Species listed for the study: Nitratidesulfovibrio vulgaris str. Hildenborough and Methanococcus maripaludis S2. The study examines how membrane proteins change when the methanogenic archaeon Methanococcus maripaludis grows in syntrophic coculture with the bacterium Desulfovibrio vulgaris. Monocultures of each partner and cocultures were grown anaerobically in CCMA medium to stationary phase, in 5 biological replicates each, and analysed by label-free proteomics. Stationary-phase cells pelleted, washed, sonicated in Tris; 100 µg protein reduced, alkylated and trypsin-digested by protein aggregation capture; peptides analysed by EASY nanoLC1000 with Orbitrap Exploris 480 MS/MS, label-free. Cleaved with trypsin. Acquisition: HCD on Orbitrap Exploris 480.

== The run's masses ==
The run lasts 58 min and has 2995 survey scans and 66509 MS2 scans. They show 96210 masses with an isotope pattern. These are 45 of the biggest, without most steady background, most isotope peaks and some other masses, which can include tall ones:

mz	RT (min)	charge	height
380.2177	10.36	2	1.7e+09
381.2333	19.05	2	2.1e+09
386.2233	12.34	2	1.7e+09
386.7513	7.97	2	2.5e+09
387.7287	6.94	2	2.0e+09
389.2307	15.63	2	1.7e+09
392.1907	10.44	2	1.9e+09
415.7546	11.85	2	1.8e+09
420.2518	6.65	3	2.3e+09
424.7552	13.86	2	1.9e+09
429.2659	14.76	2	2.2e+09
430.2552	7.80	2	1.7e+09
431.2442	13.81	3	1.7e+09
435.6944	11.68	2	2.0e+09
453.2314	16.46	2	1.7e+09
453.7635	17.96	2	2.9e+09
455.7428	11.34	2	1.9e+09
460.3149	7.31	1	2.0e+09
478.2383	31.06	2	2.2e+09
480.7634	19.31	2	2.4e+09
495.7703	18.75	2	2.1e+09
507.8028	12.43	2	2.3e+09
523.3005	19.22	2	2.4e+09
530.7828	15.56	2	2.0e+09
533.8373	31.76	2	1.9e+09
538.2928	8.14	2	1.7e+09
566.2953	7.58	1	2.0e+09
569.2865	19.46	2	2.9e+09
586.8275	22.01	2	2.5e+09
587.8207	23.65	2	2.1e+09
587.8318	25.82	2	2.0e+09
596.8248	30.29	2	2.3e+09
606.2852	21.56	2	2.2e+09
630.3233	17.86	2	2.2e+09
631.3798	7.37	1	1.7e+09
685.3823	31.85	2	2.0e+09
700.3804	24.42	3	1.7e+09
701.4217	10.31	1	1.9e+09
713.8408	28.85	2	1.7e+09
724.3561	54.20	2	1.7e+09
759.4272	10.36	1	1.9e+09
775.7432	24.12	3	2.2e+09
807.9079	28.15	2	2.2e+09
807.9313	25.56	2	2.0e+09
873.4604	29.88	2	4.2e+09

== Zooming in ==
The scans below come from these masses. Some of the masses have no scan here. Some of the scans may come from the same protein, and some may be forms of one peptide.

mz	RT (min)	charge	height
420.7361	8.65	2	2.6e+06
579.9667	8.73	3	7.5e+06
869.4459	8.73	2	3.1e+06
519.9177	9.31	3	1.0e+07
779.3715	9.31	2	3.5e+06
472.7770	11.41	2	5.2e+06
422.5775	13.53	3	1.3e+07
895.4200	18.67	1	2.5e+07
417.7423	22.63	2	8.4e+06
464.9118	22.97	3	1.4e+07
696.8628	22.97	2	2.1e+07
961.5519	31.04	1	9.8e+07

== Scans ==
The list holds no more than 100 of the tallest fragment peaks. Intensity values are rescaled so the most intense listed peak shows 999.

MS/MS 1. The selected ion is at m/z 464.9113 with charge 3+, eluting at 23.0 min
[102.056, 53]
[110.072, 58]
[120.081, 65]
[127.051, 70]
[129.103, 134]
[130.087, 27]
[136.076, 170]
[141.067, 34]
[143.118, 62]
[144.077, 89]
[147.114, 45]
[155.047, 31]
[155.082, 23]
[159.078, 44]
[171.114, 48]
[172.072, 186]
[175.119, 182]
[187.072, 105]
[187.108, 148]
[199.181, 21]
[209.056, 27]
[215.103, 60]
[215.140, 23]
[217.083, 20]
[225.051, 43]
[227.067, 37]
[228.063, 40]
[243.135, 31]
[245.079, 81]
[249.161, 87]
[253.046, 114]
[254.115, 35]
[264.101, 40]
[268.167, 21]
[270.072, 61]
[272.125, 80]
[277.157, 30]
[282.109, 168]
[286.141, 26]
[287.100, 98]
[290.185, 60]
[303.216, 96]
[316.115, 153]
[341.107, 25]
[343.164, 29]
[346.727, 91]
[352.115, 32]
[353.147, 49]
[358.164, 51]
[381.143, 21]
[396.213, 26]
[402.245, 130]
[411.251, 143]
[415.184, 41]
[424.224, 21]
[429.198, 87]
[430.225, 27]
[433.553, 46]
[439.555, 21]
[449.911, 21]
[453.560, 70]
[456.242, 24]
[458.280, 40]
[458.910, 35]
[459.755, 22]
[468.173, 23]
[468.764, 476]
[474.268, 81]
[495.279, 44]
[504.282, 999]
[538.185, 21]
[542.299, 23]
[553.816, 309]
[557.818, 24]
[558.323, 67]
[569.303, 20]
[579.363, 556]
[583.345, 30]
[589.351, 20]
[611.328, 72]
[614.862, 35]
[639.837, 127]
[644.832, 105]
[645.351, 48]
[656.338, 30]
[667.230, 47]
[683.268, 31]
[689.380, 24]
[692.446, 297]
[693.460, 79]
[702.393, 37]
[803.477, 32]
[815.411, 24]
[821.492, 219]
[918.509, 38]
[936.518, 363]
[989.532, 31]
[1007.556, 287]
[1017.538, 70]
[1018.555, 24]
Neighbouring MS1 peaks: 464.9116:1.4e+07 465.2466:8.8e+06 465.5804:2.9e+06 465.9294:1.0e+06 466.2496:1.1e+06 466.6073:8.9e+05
Peptide call: NGDVADELIYKR, 99%
Interpreted peaks: 102.056 immonium E; 136.076 immonium Y; 143.118 internal VA-CO; 144.077 a2+; 155.047 b2-NH3+; 159.078 internal AD-CO; 171.114 internal VA; 172.072 b2+; 175.119 y1+; 187.072 internal AD; 187.108 internal DV-CO; 215.103 internal DV; 215.140 internal EL-CO; 217.083 internal DE-CO; 227.067 internal DE-H2O; 243.135 internal EL; 245.079 internal DE; 249.161 internal IY-CO; 270.072 b3-NH3+; 272.125 internal GDV; 277.157 internal IY; 286.141 internal DVA; 287.100 b3+; 290.185 y4++; 303.216 y2+; 316.115 internal ADE; 343.164 internal GDVA; 346.727 y5++; 358.164 internal DEL; 402.245 y6-H2O++; 411.251 y6++; 415.184 internal VADE; 429.198 internal ADEL; 458.910 precursor-H2O+++; 459.755 y7-H2O++; 468.764 y7++; 495.279 y8-H2O++; 504.282 y8++; 553.816 y9++; 579.363 y4+; 611.328 y10++; 639.837 y11++; 683.268 b7-H2O+; 692.446 y5+; 803.477 y6-H2O+; 821.492 y6+; 918.509 y7-H2O+; 936.518 y7+; 1007.556 y8+

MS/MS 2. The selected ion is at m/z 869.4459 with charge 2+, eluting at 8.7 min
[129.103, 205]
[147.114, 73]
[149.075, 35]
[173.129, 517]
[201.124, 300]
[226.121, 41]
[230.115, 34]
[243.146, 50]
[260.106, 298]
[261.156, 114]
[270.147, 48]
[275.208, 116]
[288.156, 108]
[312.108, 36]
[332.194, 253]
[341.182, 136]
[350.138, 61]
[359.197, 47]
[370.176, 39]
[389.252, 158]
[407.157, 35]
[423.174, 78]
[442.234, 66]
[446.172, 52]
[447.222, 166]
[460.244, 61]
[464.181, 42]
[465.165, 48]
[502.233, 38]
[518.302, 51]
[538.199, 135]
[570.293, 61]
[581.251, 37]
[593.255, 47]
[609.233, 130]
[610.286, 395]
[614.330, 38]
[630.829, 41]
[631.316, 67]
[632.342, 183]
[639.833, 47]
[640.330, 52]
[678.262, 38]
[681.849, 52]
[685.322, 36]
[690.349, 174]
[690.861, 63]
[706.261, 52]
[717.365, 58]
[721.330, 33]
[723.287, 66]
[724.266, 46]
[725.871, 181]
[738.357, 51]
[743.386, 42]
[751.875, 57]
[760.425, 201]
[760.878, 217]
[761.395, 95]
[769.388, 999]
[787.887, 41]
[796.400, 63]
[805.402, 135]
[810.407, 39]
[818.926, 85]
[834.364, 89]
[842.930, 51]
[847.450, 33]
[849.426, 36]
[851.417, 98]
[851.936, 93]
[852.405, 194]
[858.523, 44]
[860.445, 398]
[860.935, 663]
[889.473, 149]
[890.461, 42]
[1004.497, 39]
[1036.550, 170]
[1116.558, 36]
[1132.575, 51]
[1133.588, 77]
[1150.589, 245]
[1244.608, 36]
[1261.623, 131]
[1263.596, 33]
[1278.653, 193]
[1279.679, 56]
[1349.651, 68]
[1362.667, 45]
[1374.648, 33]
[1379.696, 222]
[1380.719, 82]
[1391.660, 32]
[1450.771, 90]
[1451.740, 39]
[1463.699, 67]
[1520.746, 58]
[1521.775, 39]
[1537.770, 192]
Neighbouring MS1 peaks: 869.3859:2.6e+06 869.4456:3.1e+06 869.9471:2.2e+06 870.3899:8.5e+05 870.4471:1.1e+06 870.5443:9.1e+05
Peptide call: TVSATQNFEKNENKK, 99%
Interpreted peaks: 129.103 y1-H2O+; 147.114 y1+; 173.129 a2+; 201.124 b2+; 230.115 internal TQ; 243.146 internal KN; 270.147 b3-H2O+; 275.208 y2+; 288.156 b3+; 341.182 b4-H2O+; 359.197 b4+; 389.252 y3+; 442.234 b5-H2O+; 460.244 b5+; 518.302 y4+; 570.293 b6-H2O+; 614.330 y5-H2O+; 630.829 y10-H2O++; 631.316 y10-NH3++; 632.342 y5+; 639.833 y10++; 640.330 y10++ 13C; 681.849 y11-NH3++; 685.322 b7-NH3+; 690.349 y11++; 717.365 y12-NH3++; 725.871 y12++; 760.425 y6+; 760.878 y13-NH3++; 769.388 y13++; 787.887 b14-NH3++; 796.400 b14++; 810.407 y14-NH3++; 818.926 y14++; 849.426 b8+; 860.445 precursor-H2O++; 860.935 precursor-NH3++; 889.473 y7+; 1036.550 y8+; 1132.575 y9-H2O+; 1133.588 y9-NH3+; 1150.589 y9+; 1261.623 y10-NH3+; 1278.653 y10+; 1349.651 b12+; 1362.667 y11-NH3+; 1379.696 y11+; 1463.699 b13+; 1520.746 y13-NH3+; 1537.770 y13+

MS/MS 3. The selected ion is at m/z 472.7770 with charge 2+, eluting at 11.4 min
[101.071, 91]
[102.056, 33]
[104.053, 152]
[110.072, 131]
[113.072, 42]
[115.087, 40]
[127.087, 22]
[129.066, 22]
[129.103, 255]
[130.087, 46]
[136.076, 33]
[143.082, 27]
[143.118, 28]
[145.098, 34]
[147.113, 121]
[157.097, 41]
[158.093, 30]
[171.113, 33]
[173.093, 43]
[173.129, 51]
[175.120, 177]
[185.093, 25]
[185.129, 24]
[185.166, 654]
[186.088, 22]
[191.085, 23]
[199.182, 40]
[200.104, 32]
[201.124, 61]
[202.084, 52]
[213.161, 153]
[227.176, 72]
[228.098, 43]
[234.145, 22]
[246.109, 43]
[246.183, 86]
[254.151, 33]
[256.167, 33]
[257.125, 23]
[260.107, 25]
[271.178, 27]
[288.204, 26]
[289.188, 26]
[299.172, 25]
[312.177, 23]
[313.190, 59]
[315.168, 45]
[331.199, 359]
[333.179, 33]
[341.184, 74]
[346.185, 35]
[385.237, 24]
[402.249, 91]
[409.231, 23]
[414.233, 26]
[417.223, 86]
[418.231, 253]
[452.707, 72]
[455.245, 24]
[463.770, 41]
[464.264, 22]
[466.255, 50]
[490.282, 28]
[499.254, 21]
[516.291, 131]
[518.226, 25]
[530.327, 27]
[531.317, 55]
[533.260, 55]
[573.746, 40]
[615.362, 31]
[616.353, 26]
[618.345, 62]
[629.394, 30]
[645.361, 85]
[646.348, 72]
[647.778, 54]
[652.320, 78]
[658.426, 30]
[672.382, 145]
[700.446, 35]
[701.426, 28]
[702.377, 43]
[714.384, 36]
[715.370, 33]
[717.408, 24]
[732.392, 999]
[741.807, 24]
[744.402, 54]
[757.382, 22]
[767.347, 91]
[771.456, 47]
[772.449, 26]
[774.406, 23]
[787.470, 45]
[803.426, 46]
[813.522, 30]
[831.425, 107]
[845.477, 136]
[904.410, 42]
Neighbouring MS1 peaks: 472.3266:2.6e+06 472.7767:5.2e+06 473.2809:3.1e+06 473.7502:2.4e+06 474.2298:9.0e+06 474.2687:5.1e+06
Peptide call: VISNISPSK, 99%
Interpreted peaks: 129.103 y1-H2O+; 130.087 y1-NH3+; 147.113 y1+; 157.097 internal SP-CO; 173.129 internal IS-CO; 185.093 internal SP; 185.166 a2+; 201.124 internal IS; 202.084 internal SN; 213.161 b2+; 234.145 y2+; 313.190 y3-H2O+; 315.168 internal ISN; 331.199 y3+; 414.233 b4+; 418.231 y4+; 463.770 precursor-H2O++; 464.264 precursor-NH3++; 531.317 y5+; 645.361 y6+; 714.384 y7-H2O+; 715.370 y7-NH3+; 732.392 y7+; 845.477 y8+
Likely co-fragmented peptide: ATVGVVAGGGR (2+, m/z 472.27): 173.093 b2+; 175.120 y1+; 346.185 y4+; 417.223 y5+; 516.291 y6+; 615.362 y7+; 672.382 y8+; 771.456 y9+

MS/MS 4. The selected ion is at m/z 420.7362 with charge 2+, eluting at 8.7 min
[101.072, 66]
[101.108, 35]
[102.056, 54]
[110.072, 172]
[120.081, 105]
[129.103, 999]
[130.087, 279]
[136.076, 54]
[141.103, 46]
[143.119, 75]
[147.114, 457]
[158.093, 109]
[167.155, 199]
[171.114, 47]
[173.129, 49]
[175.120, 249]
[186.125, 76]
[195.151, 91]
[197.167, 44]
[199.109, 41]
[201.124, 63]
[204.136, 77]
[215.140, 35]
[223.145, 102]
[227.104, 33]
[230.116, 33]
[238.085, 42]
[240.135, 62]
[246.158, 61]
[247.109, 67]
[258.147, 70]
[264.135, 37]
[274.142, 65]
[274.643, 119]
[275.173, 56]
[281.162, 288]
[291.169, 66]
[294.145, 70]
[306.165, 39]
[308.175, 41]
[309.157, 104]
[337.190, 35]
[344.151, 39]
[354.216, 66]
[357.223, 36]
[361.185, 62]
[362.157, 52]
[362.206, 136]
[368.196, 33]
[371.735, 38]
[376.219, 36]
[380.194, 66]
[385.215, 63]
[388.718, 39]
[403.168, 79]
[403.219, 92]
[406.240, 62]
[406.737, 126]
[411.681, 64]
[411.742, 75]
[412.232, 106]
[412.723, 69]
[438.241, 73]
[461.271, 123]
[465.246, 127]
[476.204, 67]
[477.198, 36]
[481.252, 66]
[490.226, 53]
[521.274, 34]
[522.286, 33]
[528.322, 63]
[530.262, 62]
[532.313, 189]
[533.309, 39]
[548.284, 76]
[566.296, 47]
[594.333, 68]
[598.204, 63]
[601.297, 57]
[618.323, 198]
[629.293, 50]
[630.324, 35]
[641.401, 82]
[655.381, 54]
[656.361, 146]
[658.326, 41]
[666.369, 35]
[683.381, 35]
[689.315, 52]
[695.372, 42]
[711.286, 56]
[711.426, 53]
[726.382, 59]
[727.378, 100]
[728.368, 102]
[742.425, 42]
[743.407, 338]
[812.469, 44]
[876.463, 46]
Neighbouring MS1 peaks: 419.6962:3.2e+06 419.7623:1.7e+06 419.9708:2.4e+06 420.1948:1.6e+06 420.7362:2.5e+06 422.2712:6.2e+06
Peptide call: not identified

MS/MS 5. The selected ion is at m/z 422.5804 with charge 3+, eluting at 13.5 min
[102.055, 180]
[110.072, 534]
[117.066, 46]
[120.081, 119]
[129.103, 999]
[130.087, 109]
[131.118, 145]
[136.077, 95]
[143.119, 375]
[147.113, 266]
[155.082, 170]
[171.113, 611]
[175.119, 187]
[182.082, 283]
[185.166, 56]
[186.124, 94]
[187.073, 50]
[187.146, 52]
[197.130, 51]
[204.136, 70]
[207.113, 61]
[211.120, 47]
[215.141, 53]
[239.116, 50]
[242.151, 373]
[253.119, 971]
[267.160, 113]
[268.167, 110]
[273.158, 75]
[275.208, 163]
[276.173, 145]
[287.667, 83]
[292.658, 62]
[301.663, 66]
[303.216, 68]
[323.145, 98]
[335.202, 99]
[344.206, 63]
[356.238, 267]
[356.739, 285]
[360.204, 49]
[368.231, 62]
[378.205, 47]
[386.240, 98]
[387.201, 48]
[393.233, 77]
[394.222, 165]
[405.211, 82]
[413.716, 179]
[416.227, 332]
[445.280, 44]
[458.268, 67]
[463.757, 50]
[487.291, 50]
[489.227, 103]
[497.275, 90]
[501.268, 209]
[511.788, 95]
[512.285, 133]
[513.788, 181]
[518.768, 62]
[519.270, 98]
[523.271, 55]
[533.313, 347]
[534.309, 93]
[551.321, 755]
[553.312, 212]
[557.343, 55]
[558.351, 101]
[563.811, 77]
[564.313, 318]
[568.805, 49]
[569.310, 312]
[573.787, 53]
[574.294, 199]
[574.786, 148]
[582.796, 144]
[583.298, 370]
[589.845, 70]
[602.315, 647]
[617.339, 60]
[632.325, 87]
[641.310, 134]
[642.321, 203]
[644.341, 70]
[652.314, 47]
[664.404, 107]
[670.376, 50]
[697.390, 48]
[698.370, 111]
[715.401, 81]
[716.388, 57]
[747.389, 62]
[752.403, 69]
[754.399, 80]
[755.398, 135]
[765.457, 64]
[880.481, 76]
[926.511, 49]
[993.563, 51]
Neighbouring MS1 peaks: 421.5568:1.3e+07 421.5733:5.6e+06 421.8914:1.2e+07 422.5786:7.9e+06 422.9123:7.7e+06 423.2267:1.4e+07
Peptide call: SGKIDTIEFKK, 90%
Interpreted peaks: 102.055 immonium E; 117.066 a2+; 120.081 immonium F; 129.103 y1-H2O+; 130.087 y1-NH3+; 147.113 y1+; 267.160 y4-H2O++; 273.158 b3+; 275.208 y2+; 292.658 b6-H2O++; 301.663 b6++; 368.231 b4-H2O+; 386.240 b4+; 413.716 b8-H2O++; 501.268 b5+; 533.313 y4-H2O+; 551.321 y4+; 589.845 y10++; 602.315 b6+; 664.404 y5+; 697.390 b7-H2O+; 698.370 b7-NH3+; 715.401 b7+; 765.457 y6+; 880.481 y7+; 993.563 y8+

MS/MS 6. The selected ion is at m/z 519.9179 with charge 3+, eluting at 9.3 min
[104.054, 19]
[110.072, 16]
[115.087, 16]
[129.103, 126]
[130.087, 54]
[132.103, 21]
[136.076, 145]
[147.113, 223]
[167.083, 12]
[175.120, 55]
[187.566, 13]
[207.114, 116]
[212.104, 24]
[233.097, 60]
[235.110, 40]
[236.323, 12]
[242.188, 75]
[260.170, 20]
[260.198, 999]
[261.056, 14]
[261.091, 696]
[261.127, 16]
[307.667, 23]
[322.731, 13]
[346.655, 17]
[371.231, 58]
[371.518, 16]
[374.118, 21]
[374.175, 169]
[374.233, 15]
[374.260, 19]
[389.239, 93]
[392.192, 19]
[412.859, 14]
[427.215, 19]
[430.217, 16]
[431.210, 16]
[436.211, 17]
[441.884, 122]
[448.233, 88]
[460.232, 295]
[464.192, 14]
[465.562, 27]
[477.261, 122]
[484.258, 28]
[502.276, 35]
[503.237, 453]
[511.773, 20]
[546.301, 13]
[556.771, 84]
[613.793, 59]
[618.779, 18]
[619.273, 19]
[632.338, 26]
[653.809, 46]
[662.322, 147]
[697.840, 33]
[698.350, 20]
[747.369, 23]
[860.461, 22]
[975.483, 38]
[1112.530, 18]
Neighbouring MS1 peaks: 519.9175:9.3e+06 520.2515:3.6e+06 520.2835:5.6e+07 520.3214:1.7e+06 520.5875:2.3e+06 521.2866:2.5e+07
Peptide call: YAPNHDLDEEKAR, 99%
Interpreted peaks: 110.072 immonium H; 136.076 immonium Y; 175.120 y1+; 207.114 a2+; 235.110 b2+; 307.667 y5-H2O++; 374.260 y3+; 441.884 y11+++; 465.562 y12+++; 556.771 y9++; 613.793 y10++; 632.338 y5+; 653.809 y11-NH3++; 662.322 y11++; 697.840 y12++; 747.369 y6+; 860.461 y7+; 975.483 y8+; 1112.530 y9+

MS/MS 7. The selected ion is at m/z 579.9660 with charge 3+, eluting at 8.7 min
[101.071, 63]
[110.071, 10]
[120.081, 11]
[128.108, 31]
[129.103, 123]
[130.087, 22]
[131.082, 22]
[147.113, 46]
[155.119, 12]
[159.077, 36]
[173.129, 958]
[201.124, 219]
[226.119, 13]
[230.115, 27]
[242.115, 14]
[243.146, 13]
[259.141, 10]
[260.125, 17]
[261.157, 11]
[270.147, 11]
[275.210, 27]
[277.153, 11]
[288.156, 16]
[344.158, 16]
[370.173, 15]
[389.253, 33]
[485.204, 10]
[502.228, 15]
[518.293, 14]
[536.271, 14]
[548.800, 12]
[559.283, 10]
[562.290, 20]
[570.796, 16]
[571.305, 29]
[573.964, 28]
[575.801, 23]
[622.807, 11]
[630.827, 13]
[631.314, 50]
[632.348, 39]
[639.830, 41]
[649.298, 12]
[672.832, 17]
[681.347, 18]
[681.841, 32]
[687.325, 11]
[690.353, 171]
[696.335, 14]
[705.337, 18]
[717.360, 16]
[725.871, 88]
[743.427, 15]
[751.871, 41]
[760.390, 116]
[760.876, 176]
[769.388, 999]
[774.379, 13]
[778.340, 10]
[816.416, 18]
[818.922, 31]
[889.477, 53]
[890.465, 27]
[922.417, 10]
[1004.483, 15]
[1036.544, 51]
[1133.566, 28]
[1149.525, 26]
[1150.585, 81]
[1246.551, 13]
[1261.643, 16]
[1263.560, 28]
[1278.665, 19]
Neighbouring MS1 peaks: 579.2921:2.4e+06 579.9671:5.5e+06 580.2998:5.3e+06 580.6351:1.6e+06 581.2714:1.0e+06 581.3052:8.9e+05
Same neutral mass as scan 2, in a different charge state and at about the same time. Shared peaks include that scan's y7+, y8+, y9+, y10++, y11++, y12++, y13++ and y14++.
Peptide call: TVSATQNFEKNENKK, 99%
Interpreted peaks: 101.071 immonium Q; 120.081 immonium F; 129.103 y1-H2O+; 130.087 y1-NH3+; 131.082 internal SA-CO; 147.113 y1+; 159.077 internal SA; 173.129 a2+; 201.124 b2+; 230.115 internal TQ; 242.115 internal SAT-H2O; 243.146 internal KN; 260.125 internal SAT; 270.147 b3-H2O+; 275.210 y2+; 288.156 b3+; 344.158 internal TQN; 389.253 y3+; 518.293 y4+; 573.964 precursor-H2O+++; 575.801 y9++; 630.827 y10-H2O++; 631.314 y10-NH3++; 639.830 y10++; 681.347 y11-H2O++; 681.841 y11-NH3++; 690.353 y11++; 717.360 y12-NH3++; 725.871 y12++; 760.390 y13-H2O++; 760.876 y13-NH3++; 769.388 y13++; 818.922 y14++; 889.477 y7+; 1036.544 y8+; 1133.566 y9-NH3+; 1150.585 y9+

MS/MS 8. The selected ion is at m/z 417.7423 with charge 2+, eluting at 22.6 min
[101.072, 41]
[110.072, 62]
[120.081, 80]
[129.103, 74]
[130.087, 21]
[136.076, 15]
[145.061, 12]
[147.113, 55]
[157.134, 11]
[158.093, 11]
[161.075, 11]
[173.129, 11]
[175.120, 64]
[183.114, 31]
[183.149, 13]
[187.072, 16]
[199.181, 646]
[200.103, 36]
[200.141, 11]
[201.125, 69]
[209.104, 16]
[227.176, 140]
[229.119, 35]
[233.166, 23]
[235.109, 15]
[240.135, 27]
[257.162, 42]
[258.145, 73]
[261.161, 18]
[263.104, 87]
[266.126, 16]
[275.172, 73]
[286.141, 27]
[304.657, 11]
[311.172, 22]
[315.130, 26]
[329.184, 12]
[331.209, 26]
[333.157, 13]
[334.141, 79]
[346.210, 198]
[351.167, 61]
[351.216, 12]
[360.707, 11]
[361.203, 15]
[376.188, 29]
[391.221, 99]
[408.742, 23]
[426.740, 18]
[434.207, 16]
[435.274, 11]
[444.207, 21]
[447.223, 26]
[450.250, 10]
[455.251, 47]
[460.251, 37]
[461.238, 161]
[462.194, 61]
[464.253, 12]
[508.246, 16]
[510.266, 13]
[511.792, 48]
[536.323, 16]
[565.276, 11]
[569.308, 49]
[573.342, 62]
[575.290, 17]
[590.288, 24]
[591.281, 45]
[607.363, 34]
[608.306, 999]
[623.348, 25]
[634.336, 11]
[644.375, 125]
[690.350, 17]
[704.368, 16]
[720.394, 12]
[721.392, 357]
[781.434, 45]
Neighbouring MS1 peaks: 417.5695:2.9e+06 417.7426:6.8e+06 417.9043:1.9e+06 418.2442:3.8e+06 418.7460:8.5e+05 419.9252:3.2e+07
Peptide call: LLFDAQK, 99%
Interpreted peaks: 101.072 immonium Q; 120.081 immonium F; 129.103 y1-H2O+; 130.087 y1-NH3+; 147.113 y1+; 187.072 internal DA; 199.181 a2+; 200.103 internal AQ; 227.176 b2+; 233.166 internal LF-CO; 235.109 internal FD-CO; 257.162 y2-H2O+; 258.145 y2-NH3+; 261.161 internal LF; 263.104 internal FD; 275.172 y2+; 304.657 y5++; 315.130 internal DAQ; 329.184 y3-NH3+; 334.141 internal FDA; 346.210 y3+; 361.203 y6++; 376.188 internal LFD; 444.207 y4-NH3+; 447.223 internal LFDA; 461.238 y4+; 591.281 y5-NH3+; 608.306 y5+; 704.368 y6-NH3+; 721.392 y6+

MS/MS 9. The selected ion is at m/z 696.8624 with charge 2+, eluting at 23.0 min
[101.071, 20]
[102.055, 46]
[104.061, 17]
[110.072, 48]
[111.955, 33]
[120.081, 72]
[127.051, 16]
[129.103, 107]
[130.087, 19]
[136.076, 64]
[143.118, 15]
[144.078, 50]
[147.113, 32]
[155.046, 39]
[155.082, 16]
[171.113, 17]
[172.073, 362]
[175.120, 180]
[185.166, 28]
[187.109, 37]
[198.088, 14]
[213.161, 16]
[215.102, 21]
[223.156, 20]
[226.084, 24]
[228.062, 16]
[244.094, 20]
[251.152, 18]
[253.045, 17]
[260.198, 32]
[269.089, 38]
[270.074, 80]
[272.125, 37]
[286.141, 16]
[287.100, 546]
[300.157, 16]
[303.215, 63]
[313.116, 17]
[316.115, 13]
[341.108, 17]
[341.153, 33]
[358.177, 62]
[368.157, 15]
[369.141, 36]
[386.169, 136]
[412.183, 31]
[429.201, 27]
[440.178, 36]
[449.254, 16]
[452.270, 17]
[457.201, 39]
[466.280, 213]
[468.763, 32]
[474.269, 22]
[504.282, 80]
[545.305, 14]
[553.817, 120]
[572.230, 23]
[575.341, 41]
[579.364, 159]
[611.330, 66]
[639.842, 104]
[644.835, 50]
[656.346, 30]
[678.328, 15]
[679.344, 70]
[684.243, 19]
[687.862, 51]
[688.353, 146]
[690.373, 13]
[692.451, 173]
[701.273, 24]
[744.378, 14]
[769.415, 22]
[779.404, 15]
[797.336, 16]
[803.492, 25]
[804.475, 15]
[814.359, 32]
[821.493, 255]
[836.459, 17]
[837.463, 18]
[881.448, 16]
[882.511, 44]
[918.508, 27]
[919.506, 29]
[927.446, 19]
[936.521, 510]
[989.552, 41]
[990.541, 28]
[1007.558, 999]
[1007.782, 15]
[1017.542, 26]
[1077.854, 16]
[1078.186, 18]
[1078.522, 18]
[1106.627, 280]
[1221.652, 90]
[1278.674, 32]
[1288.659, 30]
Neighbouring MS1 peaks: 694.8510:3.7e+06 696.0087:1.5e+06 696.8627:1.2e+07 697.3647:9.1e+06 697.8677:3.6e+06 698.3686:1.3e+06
The same neutral mass as scan 1, at another charge and at about the same time. Recurring here: that scan's y6+, y7+, y7++, y8+, y8++, y9++, y10++ and y11++.
Peptide call: NGDVADELIYKR, 99%
Interpreted peaks: 102.055 immonium E; 136.076 immonium Y; 143.118 internal VA-CO; 144.078 a2+; 155.046 b2-NH3+; 171.113 internal VA; 172.073 b2+; 175.120 y1+; 187.109 internal DV-CO; 215.102 internal DV; 269.089 b3-H2O+; 270.074 b3-NH3+; 272.125 internal GDV; 286.141 internal DVA; 287.100 b3+; 303.215 y2+; 316.115 internal ADE; 368.157 b4-H2O+; 369.141 b4-NH3+; 386.169 b4+; 429.201 internal ADEL; 440.178 b5-NH3+; 449.254 y3-NH3+; 457.201 b5+; 466.280 y3+; 468.763 y7++; 504.282 y8++; 545.305 y9-NH3++; 553.817 y9++; 572.230 b6+; 579.364 y4+; 611.330 y10++; 639.842 y11++; 687.862 precursor-H2O++; 688.353 precursor-NH3++; 692.451 y5+; 701.273 b7+; 797.336 b8-NH3+; 814.359 b8+; 821.493 y6+; 918.508 y7-H2O+; 919.506 y7-H2O+ 13C; 927.446 b9+; 936.521 y7+; 989.552 y8-H2O+; 1007.558 y8+; 1106.627 y9+; 1221.652 y10+; 1278.674 y11+

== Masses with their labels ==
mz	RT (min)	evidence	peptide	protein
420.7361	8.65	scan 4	unlabelled	-
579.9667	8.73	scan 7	TVSATQNFEKNENKK	Conserved hypothetical archaeal protein (Q6LXX8)
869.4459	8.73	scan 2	TVSATQNFEKNENKK	Conserved hypothetical archaeal protein (Q6LXX8)
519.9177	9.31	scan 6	YAPNHDLDEEKAR	Conserved hypothetical archaeal protein (Q6LXX8)
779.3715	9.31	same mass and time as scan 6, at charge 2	YAPNHDLDEEKAR	Conserved hypothetical archaeal protein (Q6LXX8)
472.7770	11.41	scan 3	VISNISPSK	Conserved hypothetical archaeal protein (Q6LXX8)
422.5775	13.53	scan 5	SGKIDTIEFKK	Conserved hypothetical archaeal protein (Q6LXX8)
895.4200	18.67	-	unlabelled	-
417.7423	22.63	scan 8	LLFDAQK	Conserved hypothetical archaeal protein (Q6LXX8)
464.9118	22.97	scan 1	NGDVADELIYKR	Conserved hypothetical archaeal protein (Q6LXX8)
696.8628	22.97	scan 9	NGDVADELIYKR	Conserved hypothetical archaeal protein (Q6LXX8)
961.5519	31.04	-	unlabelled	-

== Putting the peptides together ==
- Scans 1, 2, 3, 5, 6, 7, 8 and 9: 6 peptides of Conserved hypothetical archaeal protein (MMP1217, Q6LXX8, Methanococcus maripaludis). These scans cover residues 23-37, 44-54, 69-81, 86-92, 177-185 and 192-203 of its 219 residues.